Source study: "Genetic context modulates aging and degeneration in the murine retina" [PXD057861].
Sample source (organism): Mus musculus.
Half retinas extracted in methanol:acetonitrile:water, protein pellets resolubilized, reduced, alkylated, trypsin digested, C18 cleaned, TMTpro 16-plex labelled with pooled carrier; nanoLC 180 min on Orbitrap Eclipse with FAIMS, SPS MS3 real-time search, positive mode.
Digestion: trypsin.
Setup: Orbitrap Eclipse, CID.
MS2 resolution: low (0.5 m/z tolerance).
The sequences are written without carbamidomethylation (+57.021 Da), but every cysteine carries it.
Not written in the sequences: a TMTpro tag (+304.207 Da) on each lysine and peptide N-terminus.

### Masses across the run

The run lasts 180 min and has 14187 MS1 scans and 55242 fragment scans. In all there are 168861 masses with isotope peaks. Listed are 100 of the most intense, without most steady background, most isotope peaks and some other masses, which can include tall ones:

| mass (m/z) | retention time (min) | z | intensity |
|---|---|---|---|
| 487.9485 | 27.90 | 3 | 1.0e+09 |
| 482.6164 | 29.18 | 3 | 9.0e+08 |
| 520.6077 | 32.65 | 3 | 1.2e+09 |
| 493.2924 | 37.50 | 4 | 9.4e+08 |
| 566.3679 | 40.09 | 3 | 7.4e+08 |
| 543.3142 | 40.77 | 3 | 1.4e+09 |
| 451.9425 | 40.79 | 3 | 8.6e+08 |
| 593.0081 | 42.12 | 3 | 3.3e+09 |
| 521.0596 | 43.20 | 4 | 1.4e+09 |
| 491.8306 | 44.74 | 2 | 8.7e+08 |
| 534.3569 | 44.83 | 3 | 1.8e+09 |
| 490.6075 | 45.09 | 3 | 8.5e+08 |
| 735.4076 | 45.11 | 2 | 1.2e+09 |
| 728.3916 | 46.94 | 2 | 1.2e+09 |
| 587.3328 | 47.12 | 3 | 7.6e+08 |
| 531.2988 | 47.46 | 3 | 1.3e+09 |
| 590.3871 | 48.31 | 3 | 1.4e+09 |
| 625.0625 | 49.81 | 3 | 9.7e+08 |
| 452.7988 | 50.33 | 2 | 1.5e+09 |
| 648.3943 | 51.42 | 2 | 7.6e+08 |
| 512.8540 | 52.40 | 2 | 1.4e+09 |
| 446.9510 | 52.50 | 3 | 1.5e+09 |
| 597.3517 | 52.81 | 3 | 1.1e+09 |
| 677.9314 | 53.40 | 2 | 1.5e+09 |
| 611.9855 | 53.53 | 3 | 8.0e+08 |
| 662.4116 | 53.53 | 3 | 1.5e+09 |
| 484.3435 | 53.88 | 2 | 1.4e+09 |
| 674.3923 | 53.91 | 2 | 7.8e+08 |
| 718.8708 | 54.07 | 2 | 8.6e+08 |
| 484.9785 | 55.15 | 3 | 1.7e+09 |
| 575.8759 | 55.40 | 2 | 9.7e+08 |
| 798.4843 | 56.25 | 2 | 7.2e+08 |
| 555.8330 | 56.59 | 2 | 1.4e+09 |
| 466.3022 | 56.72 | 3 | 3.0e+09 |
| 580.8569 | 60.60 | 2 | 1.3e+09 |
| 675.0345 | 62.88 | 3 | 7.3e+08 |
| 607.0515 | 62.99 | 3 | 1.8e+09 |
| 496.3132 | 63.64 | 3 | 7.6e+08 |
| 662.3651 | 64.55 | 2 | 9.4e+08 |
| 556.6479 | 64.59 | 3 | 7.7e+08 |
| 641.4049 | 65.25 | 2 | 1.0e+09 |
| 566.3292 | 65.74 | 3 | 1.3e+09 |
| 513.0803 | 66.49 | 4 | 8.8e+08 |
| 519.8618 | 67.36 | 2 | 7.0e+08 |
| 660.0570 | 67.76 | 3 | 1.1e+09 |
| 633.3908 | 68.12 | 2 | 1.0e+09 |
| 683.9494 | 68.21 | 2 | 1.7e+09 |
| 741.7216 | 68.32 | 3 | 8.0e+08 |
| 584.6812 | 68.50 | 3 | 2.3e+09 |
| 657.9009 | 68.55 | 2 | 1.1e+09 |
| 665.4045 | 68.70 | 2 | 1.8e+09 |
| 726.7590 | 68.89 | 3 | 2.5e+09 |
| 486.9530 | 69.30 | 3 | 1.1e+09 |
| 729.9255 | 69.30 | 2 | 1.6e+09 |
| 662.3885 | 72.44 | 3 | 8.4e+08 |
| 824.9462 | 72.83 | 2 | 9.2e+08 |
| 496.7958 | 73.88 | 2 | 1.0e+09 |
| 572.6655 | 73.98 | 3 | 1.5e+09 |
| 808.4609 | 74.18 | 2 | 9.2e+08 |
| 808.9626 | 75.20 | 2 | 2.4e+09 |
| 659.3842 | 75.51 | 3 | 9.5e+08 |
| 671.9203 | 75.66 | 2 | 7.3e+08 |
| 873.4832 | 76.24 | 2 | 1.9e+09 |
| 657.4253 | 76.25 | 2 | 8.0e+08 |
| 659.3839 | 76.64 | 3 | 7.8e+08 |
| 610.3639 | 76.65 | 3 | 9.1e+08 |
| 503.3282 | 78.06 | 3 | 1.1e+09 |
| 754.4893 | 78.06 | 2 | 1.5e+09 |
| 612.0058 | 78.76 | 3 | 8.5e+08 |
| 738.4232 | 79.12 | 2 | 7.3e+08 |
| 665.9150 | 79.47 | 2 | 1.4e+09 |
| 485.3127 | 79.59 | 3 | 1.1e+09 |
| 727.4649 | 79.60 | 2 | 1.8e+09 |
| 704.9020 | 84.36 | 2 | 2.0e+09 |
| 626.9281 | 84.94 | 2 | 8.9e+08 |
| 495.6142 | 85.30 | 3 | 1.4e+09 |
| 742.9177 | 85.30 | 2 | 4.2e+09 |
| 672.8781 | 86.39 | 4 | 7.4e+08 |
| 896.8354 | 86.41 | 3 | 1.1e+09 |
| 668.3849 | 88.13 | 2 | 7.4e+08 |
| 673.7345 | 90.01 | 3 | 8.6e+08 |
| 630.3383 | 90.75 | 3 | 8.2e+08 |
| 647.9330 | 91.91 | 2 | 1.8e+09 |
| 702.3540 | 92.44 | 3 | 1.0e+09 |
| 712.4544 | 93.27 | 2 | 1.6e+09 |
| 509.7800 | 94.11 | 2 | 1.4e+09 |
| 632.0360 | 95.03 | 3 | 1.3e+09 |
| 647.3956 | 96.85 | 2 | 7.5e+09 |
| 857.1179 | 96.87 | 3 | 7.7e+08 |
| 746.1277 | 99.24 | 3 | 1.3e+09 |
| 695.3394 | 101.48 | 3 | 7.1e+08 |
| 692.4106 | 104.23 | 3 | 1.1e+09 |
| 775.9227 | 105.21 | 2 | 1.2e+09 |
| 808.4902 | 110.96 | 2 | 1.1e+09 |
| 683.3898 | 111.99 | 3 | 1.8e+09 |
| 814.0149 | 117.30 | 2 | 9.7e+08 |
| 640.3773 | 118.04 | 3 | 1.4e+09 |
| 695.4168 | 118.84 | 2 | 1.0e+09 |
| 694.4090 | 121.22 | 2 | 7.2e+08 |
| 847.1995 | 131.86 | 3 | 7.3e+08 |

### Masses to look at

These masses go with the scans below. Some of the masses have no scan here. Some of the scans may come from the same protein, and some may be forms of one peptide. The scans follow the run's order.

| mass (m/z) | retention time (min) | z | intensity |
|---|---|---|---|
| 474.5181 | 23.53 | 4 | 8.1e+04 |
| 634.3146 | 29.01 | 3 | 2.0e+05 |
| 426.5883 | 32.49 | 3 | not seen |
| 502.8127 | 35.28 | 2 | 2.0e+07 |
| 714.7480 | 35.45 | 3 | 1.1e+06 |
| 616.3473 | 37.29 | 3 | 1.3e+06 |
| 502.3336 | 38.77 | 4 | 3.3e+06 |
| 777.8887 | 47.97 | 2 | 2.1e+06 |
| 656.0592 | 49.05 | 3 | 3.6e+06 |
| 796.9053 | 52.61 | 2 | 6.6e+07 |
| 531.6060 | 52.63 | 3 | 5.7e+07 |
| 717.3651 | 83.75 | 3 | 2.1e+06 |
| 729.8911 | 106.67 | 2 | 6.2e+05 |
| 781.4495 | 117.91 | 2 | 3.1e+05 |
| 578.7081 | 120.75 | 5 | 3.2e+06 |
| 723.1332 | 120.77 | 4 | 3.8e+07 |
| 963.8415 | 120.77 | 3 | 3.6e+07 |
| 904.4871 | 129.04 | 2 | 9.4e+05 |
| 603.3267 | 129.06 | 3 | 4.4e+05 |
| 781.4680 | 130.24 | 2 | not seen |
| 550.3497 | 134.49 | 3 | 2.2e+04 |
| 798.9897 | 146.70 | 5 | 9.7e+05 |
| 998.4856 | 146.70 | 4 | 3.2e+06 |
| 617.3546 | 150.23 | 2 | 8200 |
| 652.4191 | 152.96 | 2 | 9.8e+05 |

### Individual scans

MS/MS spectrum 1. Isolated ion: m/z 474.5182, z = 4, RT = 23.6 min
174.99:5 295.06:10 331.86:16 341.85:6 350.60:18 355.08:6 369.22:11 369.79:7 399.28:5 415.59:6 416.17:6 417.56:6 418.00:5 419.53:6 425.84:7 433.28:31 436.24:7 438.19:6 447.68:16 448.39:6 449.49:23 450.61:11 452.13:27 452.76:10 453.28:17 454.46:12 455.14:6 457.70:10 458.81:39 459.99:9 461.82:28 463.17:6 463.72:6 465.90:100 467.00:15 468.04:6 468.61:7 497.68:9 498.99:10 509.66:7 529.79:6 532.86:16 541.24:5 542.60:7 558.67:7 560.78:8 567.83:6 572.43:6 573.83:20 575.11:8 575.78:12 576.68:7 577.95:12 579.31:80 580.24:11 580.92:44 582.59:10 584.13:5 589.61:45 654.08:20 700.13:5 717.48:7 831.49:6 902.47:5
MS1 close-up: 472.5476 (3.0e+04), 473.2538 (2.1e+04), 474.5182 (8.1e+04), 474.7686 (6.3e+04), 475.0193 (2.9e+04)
Interpretation: KQQANQHNYR, almost certain, 99%
Source protein: PH-interacting protein (Phip, Q8VDD9)
Assigned peaks: 174.99 -> y1, 295.06 -> y4(2+), 369.22 -> b1(2+), 416.17 -> y6(2+), 433.28 -> b2(2+), 452.13 -> y3, 497.68 -> b3(2+), 532.86 -> b4(2+), 580.92 -> b5-18(2+), 589.61 -> b5(2+) or y4, 654.08 -> b6(2+), 717.48 -> y5, 831.49 -> y6, 902.47 -> y7

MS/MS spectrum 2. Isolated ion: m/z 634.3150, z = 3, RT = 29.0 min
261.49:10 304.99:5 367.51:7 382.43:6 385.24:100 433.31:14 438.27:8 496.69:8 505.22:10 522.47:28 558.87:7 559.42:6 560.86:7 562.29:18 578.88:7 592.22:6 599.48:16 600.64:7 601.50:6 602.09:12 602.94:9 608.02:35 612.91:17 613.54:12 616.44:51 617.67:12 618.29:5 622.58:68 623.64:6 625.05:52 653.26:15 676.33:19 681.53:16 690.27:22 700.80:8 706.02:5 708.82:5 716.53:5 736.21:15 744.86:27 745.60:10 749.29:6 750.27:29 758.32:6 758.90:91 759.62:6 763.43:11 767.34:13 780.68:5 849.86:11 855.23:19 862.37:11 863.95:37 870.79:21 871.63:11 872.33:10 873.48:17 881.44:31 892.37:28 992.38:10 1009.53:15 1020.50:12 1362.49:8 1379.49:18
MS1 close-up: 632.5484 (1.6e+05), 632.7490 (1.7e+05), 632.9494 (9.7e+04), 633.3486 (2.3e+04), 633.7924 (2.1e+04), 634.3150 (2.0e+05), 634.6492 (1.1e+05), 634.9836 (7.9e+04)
Interpretation: QENSEQNNMHPIR, almost certain, 99%
Source protein: PH-interacting protein (Phip, Q8VDD9)
Assigned peaks: 385.24 -> y3, 433.31 -> b1, 505.22 -> y8(2+) or y4-17, 558.87 -> b7-18(2+), 560.86 -> y9-18(2+), 562.29 -> b2, 613.54 -> y10(2+), 625.05 -> b8(2+), 653.26 -> y5, 676.33 -> b3, 690.27 -> b9(2+), 758.90 -> b10(2+), 763.43 -> b4, 767.34 -> y6, 863.95 -> b12(2+), 881.44 -> y7, 892.37 -> b5, 1009.53 -> y8, 1020.50 -> b6, 1379.49 -> b9

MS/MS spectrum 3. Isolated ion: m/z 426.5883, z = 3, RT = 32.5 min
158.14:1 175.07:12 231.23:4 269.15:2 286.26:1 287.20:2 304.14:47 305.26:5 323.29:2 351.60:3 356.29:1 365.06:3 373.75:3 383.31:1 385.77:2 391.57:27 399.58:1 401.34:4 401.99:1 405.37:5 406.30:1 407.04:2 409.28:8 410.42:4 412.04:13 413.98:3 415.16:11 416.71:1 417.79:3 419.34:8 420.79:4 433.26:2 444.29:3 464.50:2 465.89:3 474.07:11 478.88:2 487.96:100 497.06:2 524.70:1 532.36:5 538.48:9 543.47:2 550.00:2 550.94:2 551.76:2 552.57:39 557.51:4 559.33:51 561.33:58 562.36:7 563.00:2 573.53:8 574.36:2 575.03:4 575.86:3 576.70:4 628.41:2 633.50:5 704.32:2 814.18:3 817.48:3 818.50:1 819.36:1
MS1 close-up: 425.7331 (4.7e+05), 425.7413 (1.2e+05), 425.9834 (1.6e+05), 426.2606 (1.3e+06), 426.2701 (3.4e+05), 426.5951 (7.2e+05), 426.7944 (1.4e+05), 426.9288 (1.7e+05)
Interpretation: RLATVEER, almost certain, 99%
Source protein: SWI/SNF-related matrix-associated actin-dependent regulator of chromatin subfamily B member 1 (Smarcb1, Q9Z0H3)
Assigned peaks: 175.07 -> y1, 231.23 -> b1(2+), 287.20 -> y2-17, 304.14 -> y2, 373.75 -> b4(2+), 409.28 -> y7(2+), 415.16 -> y3-18, 487.96 -> b6(2+), 532.36 -> y4, 552.57 -> b7(2+), 633.50 -> y5, 817.48 -> y7, 818.50 -> y7 M+1

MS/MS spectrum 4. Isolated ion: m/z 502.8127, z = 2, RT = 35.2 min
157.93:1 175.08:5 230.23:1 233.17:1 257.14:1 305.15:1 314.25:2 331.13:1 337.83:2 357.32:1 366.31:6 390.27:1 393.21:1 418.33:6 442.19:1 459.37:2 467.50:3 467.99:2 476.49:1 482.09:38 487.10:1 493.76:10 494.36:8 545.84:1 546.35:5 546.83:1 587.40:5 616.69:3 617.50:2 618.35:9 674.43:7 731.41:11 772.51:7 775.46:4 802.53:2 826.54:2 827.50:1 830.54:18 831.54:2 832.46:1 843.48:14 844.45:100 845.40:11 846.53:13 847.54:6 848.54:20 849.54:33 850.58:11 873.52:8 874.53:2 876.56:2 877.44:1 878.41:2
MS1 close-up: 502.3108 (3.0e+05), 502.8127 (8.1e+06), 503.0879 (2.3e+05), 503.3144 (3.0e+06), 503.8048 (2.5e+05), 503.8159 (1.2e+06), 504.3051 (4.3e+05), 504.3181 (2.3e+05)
Interpretation: IAGQVGR, about even, 40% / IAGQVRG, less likely, 30% / IAGQGVR, less likely, 5%
Source protein: F-box only protein 41 (Fbxo41, Q6NS60), if the peptide is right
Assigned peaks for the first candidate: 175.08 -> y1, 314.25 -> y3-17, 418.33 -> b1, 493.76 -> p-18(2+), 546.35 -> b3, 587.40 -> y6, 674.43 -> b4, 802.53 -> a6, 830.54 -> b6, 831.54 -> b6 M+1

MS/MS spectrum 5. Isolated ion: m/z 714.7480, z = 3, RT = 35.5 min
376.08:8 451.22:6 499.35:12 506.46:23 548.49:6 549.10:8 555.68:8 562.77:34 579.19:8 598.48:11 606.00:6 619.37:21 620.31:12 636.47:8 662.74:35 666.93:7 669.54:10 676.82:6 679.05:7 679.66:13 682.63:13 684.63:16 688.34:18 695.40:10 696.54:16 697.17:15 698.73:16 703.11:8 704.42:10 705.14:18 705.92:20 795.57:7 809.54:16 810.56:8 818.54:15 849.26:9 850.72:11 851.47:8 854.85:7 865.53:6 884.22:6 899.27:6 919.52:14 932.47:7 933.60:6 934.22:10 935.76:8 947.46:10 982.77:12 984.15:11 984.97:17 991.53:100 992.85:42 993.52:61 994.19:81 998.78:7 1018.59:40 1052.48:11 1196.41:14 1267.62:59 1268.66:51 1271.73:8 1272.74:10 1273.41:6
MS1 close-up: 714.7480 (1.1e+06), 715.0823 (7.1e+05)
Interpretation: HKHIAEVSQEVTR, almost certain, 99%
Source protein: Syntaxin-binding protein 1 (Stxbp1, O08599)
Assigned peaks: 506.46 -> b3(2+), 562.77 -> b4(2+), 598.48 -> b5(2+), 662.74 -> b6(2+), 818.54 -> y7, 934.22 -> b11(2+), 947.46 -> y8, 984.97 -> b12(2+), 1018.59 -> y9

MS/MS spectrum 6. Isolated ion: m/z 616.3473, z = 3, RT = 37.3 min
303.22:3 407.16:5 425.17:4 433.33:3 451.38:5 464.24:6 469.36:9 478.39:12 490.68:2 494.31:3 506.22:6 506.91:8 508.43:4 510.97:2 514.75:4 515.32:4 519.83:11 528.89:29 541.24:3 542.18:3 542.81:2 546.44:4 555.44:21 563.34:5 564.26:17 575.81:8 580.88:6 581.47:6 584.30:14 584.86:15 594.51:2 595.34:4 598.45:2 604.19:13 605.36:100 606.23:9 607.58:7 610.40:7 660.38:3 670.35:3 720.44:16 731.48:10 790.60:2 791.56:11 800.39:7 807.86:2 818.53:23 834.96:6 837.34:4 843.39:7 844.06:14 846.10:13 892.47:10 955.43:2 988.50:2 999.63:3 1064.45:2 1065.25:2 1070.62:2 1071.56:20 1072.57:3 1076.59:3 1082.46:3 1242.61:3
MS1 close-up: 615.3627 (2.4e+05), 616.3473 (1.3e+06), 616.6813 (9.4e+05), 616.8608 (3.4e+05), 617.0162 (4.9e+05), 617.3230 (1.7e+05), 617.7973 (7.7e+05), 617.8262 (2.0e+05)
Interpretation: QINASHTADPGK, almost certain, 99%
Source protein: Tumor necrosis factor alpha-induced protein 3 (Tnfaip3, Q60769)
Assigned peaks: 303.22 -> y3(2+), 451.38 -> y1, 469.36 -> b6-18(2+), 478.39 -> b6(2+), 508.43 -> y2, 515.32 -> y7(2+), 519.83 -> b7-18(2+), 528.89 -> b7(2+), 546.44 -> b2, 555.44 -> b8-18(2+), 564.26 -> b8(2+), 594.51 -> y9(2+), 605.36 -> y3, 606.23 -> y3 M+1, 660.38 -> b3, 670.35 -> b10(2+), 720.44 -> y4, 731.48 -> b4, 791.56 -> y5, 818.53 -> b5, 892.47 -> y6, 955.43 -> b6, 1242.61 -> b9

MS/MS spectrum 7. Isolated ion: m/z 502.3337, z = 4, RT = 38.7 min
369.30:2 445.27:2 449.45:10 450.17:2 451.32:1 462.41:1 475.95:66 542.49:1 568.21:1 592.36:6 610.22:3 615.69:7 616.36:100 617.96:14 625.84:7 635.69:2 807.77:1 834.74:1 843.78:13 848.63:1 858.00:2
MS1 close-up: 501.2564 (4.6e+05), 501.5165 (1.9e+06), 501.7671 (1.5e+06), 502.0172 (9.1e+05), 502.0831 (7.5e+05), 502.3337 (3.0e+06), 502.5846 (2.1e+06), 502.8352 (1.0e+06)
Interpretation: KGETVKK, highly likely, 90%
Source protein: Poly(rC)-binding protein 3 (Pcbp3, P57722)
Assigned peaks: 635.69 -> y6(2+)

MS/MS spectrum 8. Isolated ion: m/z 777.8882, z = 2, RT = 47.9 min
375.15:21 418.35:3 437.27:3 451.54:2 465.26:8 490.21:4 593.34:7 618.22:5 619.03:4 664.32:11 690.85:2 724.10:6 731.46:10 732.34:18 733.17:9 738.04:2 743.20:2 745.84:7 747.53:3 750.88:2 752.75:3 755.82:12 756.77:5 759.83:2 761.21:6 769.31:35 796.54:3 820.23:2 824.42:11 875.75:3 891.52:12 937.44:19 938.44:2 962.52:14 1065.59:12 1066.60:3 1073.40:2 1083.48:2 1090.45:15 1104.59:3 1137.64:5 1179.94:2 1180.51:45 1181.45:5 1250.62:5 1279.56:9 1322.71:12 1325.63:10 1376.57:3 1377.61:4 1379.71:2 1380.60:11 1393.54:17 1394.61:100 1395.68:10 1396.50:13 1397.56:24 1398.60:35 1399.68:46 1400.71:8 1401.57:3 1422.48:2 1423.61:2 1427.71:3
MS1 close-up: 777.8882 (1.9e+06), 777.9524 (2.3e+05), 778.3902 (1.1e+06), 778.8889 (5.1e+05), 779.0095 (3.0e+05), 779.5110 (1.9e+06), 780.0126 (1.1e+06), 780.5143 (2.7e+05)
Interpretation: CQACLQDVTR, almost certain, 99%
Source protein: Tumor necrosis factor alpha-induced protein 3 (Tnfaip3, Q60769)
Assigned peaks: 375.15 -> y3, 437.27 -> a1, 465.26 -> b1, 490.21 -> y4, 593.34 -> b2, 618.22 -> y5, 664.32 -> b3, 731.46 -> y6, 769.31 -> p-18(2+), 824.42 -> b4, 891.52 -> y7, 937.44 -> b5, 938.44 -> b5 M+1, 962.52 -> y8, 1065.59 -> b6, 1066.60 -> b6 M+1, 1073.40 -> y9-17, 1090.45 -> y9, 1180.51 -> b7, 1181.45 -> b7 M+1, 1279.56 -> b8, 1380.60 -> b9

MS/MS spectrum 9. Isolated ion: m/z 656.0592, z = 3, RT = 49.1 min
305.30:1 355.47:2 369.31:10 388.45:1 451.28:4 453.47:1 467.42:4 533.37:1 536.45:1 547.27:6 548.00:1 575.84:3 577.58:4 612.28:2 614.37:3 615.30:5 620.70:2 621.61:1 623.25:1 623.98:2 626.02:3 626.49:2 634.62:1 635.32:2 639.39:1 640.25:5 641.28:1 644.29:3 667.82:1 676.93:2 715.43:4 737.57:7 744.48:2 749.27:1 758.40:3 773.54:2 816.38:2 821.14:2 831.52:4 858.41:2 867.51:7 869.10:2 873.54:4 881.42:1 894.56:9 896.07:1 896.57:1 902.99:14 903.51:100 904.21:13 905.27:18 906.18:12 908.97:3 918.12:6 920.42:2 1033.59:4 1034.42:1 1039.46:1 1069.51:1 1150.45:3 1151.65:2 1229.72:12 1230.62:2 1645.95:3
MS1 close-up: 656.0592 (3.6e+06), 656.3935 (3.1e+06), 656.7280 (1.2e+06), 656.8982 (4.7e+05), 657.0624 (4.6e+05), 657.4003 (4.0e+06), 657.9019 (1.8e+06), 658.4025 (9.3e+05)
Interpretation: KPVCGTTYK, almost certain, 99%
Source protein: Caprin-1 (Caprin1, Q60865)
Assigned peaks: 369.31 -> b1(2+), 451.28 -> y1, 467.42 -> b3(2+), 547.27 -> b4(2+), 575.84 -> b5(2+), 614.37 -> y2, 615.30 -> y8(2+), 676.93 -> b7(2+), 715.43 -> y3, 737.57 -> b1, 758.40 -> b8(2+), 873.54 -> y5, 1033.59 -> y6, 1034.42 -> y6 M+1, 1229.72 -> y8, 1230.62 -> y8 M+1

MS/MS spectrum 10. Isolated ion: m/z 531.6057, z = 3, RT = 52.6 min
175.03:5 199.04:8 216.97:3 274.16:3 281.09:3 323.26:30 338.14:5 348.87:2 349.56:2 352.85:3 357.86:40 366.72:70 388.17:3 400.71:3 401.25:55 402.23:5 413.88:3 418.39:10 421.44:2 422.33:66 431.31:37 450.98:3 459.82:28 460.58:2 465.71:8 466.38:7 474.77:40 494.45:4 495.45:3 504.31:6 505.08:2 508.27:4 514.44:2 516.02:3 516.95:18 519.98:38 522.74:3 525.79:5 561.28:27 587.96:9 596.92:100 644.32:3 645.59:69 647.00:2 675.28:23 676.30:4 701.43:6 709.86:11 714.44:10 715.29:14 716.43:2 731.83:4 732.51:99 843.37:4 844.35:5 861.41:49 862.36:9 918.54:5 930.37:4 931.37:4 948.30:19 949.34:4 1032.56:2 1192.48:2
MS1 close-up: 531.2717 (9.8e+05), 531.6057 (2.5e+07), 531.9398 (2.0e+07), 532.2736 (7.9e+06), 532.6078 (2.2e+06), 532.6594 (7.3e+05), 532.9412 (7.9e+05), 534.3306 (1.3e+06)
Interpretation: INISEGNCPER, almost certain, 99%
Source protein: Poly(rC)-binding protein 3 (Pcbp3, P57722) (or a close relative)
Assigned peaks: 175.03 -> y1, 323.26 -> b3(2+), 338.14 -> y5(2+), 366.72 -> y6(2+), 401.25 -> y3, 402.23 -> y3 M+1, 418.39 -> b1, 422.33 -> b5-18(2+) or y7-18(2+), 431.31 -> y7(2+) or b5(2+), 459.82 -> b6(2+), 474.77 -> y8(2+), 504.31 -> a2, 514.44 -> b2-18, 516.95 -> b7(2+), 561.28 -> y4, 587.96 -> b8-18(2+), 596.92 -> b8(2+), 645.59 -> b9(2+) or b3, 675.28 -> y5, 676.30 -> y5 M+1, 709.86 -> b10(2+), 714.44 -> b4-18 or y6-18, 715.29 -> y6-17 or b4-17, 732.51 -> b4, 861.41 -> y7, 862.36 -> y7 M+1, 918.54 -> b6, 948.30 -> y8, 949.34 -> y8 M+1, 1032.56 -> b7

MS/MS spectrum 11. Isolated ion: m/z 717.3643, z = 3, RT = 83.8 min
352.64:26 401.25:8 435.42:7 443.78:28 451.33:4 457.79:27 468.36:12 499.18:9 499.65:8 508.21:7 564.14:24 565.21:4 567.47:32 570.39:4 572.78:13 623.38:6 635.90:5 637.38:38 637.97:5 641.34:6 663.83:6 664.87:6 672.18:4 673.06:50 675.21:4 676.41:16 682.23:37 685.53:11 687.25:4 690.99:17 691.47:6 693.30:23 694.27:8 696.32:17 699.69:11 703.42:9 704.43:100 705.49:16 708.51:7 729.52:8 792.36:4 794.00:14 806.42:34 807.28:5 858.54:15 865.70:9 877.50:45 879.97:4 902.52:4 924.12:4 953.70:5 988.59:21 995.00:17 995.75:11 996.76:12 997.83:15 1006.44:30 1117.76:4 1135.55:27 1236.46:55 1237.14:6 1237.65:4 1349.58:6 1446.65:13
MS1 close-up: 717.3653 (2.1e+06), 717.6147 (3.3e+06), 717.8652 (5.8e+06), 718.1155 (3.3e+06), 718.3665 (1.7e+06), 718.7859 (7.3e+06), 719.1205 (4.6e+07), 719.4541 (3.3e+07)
Interpretation: YVHPLTEEAIEEMER, almost certain, 99%
Source protein: Ferrochelatase, mitochondrial (Fech, P22315)
Assigned peaks: 352.64 -> b3(2+), 401.25 -> b4(2+), 457.79 -> b5(2+), 468.36 -> b1, 564.14 -> y4 or b7-18(2+), 567.47 -> b2, 572.78 -> b7(2+), 637.38 -> b8(2+), 663.83 -> b9-18(2+), 673.06 -> b9(2+), 676.41 -> a3, 693.30 -> y5, 694.27 -> y5 M+1, 704.43 -> b3, 705.49 -> b3 M+1, 729.52 -> b10(2+), 792.36 -> y13(2+), 794.00 -> b11(2+), 806.42 -> y6, 807.28 -> y6 M+1, 858.54 -> b12(2+), 877.50 -> y7, 924.12 -> b13(2+), 988.59 -> b14(2+), 1006.44 -> y8, 1135.55 -> y9, 1236.46 -> y10, 1349.58 -> y11, 1446.65 -> y12

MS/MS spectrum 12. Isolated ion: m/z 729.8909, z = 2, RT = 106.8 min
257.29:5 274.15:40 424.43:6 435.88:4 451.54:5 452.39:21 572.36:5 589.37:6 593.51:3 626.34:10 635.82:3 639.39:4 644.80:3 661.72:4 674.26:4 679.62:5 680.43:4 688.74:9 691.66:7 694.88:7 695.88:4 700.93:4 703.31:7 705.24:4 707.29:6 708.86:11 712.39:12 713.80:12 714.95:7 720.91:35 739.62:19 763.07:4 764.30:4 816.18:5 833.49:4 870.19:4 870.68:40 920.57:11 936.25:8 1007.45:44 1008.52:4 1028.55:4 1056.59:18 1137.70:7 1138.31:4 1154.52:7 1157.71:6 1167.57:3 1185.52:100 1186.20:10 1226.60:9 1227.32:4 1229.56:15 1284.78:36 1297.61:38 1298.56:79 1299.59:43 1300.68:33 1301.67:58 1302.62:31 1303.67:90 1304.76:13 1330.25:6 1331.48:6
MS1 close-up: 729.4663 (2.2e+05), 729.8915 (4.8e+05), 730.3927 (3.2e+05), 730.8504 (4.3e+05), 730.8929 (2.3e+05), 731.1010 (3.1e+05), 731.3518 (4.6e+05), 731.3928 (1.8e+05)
Interpretation: FSSLMWEVR, almost certain, 99%
Source protein: PH-interacting protein (Phip, Q8VDD9)
Assigned peaks: 257.29 -> y2-17, 274.15 -> y2, 424.43 -> a1, 452.39 -> b1, 572.36 -> y4-17, 589.37 -> y4, 626.34 -> b3, 703.31 -> y5-17, 720.91 -> p-18(2+), 739.62 -> b4, 833.49 -> y6, 870.68 -> b5, 920.57 -> y7, 1007.45 -> y8, 1008.52 -> y8 M+1, 1028.55 -> a6, 1056.59 -> b6, 1157.71 -> a7, 1167.57 -> b7-18, 1185.52 -> b7, 1284.78 -> b8

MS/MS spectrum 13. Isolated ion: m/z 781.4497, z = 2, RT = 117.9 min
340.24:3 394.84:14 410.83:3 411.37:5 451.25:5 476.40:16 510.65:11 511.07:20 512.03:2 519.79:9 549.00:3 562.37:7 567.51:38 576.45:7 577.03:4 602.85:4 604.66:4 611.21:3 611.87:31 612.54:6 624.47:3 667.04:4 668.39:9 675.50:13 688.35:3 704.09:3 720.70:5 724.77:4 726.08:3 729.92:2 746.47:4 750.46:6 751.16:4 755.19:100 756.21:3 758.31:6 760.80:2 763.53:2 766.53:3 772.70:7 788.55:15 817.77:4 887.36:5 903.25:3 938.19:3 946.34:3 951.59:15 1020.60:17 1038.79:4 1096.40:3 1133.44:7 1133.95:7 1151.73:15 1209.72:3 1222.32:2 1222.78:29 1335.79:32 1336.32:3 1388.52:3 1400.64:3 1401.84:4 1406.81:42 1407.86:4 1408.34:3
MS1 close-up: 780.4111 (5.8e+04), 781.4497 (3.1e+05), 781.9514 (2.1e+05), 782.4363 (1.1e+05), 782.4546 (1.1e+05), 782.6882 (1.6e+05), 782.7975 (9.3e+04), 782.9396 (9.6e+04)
Interpretation: GAEILYSLALAH, almost certain, 99%
Source protein: Alpha-mannosidase 2x (Man2a2, Q8BRK9)
Assigned peaks: 340.24 -> y3, 411.37 -> y4, 562.37 -> b3, 675.50 -> b4, 788.55 -> b5, 951.59 -> b6, 1020.60 -> b7-18, 1151.73 -> b8, 1222.78 -> b9, 1335.79 -> b10, 1406.81 -> b11, 1407.86 -> b11 M+1

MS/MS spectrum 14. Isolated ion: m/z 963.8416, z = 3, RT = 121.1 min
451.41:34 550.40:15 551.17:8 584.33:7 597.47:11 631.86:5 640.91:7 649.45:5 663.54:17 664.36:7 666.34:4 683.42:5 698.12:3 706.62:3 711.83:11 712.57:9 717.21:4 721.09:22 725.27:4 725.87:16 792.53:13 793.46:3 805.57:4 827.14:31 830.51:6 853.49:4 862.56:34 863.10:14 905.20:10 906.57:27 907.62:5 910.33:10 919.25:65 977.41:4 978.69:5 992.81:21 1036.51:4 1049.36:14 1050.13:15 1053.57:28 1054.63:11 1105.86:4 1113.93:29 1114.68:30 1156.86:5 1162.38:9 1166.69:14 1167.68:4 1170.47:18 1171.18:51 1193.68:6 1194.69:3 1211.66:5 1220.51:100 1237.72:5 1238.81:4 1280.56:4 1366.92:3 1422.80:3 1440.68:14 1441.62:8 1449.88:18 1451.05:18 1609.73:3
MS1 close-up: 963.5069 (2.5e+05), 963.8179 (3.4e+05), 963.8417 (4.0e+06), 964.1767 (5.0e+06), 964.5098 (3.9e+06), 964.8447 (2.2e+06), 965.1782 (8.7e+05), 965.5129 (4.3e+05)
Interpretation: AAHVFFTDSCPDALFNELVK, almost certain, 99%
Source protein: Syntaxin-binding protein 1 (Stxbp1, O08599)
Assigned peaks: 451.41 -> y1, 550.40 -> y2, 584.33 -> b3, 597.47 -> b8(2+), 640.91 -> b9(2+), 663.54 -> y3, 664.36 -> y3 M+1, 683.42 -> b4, 711.83 -> b10-18(2+), 721.09 -> b10(2+), 725.87 -> y10(2+), 792.53 -> y4, 793.46 -> y4 M+1, 805.57 -> y11(2+), 827.14 -> b12(2+), 830.51 -> b5, 853.49 -> b13-18(2+), 862.56 -> b13(2+), 906.57 -> y5, 907.62 -> y5 M+1, 919.25 -> b14(2+), 992.81 -> b15(2+), 1049.36 -> b16(2+), 1053.57 -> y6, 1054.63 -> y6 M+1, 1113.93 -> b17(2+), 1166.69 -> y7, 1167.68 -> y7 M+1, 1170.47 -> b18(2+), 1193.68 -> b8, 1194.69 -> b8 M+1, 1220.51 -> b19(2+), 1237.72 -> y8, 1238.81 -> y8 M+1, 1280.56 -> b9, 1440.68 -> b10, 1441.62 -> b10 M+1, 1449.88 -> y10, 1451.05 -> y10 M+1, 1609.73 -> y11

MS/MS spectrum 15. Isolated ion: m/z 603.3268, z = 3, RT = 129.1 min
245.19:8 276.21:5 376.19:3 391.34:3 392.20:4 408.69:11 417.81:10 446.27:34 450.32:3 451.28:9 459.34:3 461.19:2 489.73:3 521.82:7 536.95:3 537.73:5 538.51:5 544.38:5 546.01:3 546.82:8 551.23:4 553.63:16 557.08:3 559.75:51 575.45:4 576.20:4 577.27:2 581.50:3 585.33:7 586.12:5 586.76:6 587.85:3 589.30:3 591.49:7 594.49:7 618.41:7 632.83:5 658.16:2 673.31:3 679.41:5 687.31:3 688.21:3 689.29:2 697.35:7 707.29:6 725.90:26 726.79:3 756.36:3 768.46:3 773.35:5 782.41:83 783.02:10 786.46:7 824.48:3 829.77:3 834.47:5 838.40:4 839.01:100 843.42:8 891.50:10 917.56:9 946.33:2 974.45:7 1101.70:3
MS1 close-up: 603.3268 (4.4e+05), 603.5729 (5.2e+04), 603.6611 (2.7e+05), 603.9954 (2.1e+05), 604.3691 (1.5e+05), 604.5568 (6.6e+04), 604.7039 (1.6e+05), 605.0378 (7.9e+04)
Interpretation: SPESEGPIYEGLIL, highly likely, 90%
Source protein: Vacuolar protein sorting-associated protein 35 (Vps35, Q9EQH3)
Assigned peaks: 245.19 -> y2, 392.20 -> b1, 417.81 -> b5(2+), 446.27 -> b6(2+), 544.38 -> y5, 618.41 -> b3, 707.29 -> y6, 725.90 -> b11(2+), 782.41 -> b12(2+), 834.47 -> b5, 839.01 -> b13(2+), 891.50 -> b6, 917.56 -> y8, 974.45 -> y9, 1101.70 -> b8

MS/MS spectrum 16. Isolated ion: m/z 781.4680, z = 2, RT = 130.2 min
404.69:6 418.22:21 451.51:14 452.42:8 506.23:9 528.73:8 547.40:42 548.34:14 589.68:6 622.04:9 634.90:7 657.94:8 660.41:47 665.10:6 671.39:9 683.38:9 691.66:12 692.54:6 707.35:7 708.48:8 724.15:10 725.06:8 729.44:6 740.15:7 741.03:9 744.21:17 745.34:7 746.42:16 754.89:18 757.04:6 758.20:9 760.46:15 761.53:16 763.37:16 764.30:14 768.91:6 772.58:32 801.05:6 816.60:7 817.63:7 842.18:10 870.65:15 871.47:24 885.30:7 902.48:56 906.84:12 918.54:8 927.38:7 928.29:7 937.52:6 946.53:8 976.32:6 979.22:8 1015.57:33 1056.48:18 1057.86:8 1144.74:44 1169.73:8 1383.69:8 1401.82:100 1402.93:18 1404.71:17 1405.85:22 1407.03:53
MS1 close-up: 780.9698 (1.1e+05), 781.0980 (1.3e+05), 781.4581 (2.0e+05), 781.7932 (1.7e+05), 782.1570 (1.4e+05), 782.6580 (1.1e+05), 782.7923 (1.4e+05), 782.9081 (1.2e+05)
Interpretation: IEIPLGELFAR, almost certain, 99%
Source protein: F-box only protein 41 (Fbxo41, Q6NS60)
Assigned peaks: 418.22 -> b1, 506.23 -> y4, 547.40 -> b2, 548.34 -> b2 M+1, 660.41 -> b3, 729.44 -> a4, 772.58 -> p-18(2+), 870.65 -> b5, 902.48 -> y8, 927.38 -> b6, 1015.57 -> y9, 1056.48 -> b7, 1144.74 -> y10, 1169.73 -> b8

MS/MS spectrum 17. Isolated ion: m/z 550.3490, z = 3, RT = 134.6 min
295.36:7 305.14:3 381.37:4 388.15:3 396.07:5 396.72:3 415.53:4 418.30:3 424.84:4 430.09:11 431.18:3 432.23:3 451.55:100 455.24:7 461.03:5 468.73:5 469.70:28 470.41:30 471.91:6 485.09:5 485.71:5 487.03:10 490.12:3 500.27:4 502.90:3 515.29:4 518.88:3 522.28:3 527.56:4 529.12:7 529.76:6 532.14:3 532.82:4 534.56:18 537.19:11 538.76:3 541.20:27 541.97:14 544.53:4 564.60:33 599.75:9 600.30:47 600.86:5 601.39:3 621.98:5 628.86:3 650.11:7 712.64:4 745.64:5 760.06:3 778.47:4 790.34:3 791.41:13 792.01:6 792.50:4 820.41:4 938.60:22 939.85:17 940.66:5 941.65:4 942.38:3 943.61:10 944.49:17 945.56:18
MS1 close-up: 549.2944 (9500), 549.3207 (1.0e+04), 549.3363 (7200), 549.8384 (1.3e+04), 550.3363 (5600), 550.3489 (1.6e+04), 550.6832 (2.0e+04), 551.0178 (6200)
Interpretation: LYPIFFLK, almost certain, 98%
Source protein: PMS1 homolog 1, mismatch repair system component (Pms1, Q8K119)
Assigned peaks: 418.30 -> b1, 430.09 -> y4(2+), 451.55 -> y1, 469.70 -> b5(2+), 534.56 -> b6-18(2+), 564.60 -> y2, 600.30 -> b7(2+), 791.41 -> b4, 938.60 -> b5

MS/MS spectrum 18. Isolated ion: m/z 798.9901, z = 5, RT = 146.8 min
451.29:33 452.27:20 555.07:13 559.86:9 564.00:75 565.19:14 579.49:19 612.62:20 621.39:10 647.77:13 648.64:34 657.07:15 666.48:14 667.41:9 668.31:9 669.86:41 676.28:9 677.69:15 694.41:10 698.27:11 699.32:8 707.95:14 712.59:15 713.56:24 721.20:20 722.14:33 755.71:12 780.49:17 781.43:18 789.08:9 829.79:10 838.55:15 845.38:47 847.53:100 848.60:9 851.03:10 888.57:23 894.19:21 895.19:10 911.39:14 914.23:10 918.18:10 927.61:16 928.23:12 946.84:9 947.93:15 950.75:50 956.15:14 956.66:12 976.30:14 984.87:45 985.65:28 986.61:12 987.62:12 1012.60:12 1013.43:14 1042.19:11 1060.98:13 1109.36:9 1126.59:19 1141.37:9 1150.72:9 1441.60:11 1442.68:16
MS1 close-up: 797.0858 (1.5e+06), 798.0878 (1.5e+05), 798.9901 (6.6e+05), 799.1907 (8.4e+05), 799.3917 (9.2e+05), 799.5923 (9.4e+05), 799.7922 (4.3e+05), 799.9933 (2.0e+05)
Interpretation: GFTDADNTWEPEENLDCPELIEAFLNSQK, highly likely, 90%
Source protein: a variant or close relative of Chromobox protein homolog 3 (Cbx3, P23198)
Assigned peaks: 451.29 -> y1, 564.00 -> b8(2+), 579.49 -> y2, 666.48 -> y3, 677.69 -> y9(2+), 780.49 -> y4, 911.39 -> b6, 956.15 -> b14(2+), 984.87 -> y14(2+), 1012.60 -> b15(2+), 1126.59 -> b8, 1441.60 -> b10

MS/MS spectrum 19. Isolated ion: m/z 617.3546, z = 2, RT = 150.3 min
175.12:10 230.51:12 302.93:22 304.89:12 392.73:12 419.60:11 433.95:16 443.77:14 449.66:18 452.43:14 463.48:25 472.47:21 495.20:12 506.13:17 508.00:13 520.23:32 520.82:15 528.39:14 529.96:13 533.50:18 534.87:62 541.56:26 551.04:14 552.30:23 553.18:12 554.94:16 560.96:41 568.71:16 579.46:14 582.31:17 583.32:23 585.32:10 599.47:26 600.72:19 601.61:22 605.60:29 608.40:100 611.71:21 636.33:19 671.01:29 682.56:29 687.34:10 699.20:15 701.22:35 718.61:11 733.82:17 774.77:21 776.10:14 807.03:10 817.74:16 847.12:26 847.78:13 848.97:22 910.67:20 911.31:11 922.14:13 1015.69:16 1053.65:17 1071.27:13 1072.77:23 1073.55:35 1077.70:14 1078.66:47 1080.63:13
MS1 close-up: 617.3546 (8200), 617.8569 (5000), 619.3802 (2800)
Interpretation: none found

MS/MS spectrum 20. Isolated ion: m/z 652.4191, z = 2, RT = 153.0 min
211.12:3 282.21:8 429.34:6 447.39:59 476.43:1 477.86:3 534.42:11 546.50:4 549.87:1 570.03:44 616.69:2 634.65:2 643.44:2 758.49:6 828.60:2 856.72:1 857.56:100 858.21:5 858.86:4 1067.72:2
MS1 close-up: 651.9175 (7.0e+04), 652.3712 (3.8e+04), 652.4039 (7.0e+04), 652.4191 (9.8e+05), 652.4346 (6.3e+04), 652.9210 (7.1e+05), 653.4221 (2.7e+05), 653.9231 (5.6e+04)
Interpretation: NILLVPIAF, highly likely, 85%
Source protein: Ferrochelatase, mitochondrial (Fech, P22315)
Assigned peaks: 429.34 -> y4-18, 447.39 -> y4, 546.50 -> y5, 758.49 -> b4, 857.56 -> b5, 1067.72 -> b7

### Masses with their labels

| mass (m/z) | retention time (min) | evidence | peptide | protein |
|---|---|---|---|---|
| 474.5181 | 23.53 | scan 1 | KQQANQHNYR | Phip |
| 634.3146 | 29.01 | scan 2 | QENSEQNNMHPIR | Phip |
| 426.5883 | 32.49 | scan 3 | RLATVEER | Smarcb1 |
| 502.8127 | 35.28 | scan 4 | IAGQVGR (only a guess) | Fbxo41, if the peptide is right |
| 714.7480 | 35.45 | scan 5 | HKHIAEVSQEVTR | Stxbp1 |
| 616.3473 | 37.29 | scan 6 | QINASHTADPGK | Tnfaip3 |
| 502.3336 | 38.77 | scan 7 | KGETVKK | Pcbp3 |
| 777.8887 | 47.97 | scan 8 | CQACLQDVTR | Tnfaip3 |
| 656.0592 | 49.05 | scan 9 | KPVCGTTYK | Caprin1 |
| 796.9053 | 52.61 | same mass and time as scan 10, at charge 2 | INISEGNCPER | Pcbp3 (or a close relative) |
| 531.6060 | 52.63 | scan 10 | INISEGNCPER | Pcbp3 (or a close relative) |
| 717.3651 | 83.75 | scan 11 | YVHPLTEEAIEEMER | Fech |
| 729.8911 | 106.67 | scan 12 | FSSLMWEVR | Phip |
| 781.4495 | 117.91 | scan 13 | GAEILYSLALAH | Man2a2 |
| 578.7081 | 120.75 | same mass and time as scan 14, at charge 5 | AAHVFFTDSCPDALFNELVK | Stxbp1 |
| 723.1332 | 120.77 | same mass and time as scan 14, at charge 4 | AAHVFFTDSCPDALFNELVK | Stxbp1 |
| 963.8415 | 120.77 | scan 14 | AAHVFFTDSCPDALFNELVK | Stxbp1 |
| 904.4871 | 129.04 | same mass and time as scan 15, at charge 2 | SPESEGPIYEGLIL | Vps35 |
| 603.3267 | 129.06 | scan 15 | SPESEGPIYEGLIL | Vps35 |
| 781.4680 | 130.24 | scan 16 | IEIPLGELFAR | Fbxo41 |
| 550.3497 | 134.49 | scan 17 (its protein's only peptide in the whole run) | LYPIFFLK | Pms1 (rests on one peptide) |
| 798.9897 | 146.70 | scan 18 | GFTDADNTWEPEENLDCPELIEAFLNSQK | a variant or close relative of Cbx3 |
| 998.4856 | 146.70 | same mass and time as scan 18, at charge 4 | GFTDADNTWEPEENLDCPELIEAFLNSQK | a variant or close relative of Cbx3 |
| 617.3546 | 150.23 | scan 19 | unknown | - |
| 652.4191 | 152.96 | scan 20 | NILLVPIAF | Fech |

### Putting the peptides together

- Scans 1, 2 and 12: 3 peptides of PH-interacting protein (Phip, Q8VDD9). These scans cover residues 788-797, 1221-1229 and 1671-1683 of its 1821 residues.
- Scans 5 and 14: 2 peptides of Syntaxin-binding protein 1 (Stxbp1, O08599). These scans cover residues 101-120 and 293-305 of its 594 residues.
- Scans 6 and 8: 2 peptides of Tumor necrosis factor alpha-induced protein 3 (Tnfaip3, Q60769). These scans cover residues 494-515 of its 775 residues.
- Scans 7 and 10: 2 peptides of Poly(rC)-binding protein 3 (Pcbp3, P57722). These scans cover residues 64-70 and 79-89 of its 371 residues. 1 of the peptides could also come from a close relative.
- Scans 11 and 20: 2 peptides of Ferrochelatase, mitochondrial (Fech, P22315). These scans cover residues 164-178 and 328-336 of its 422 residues.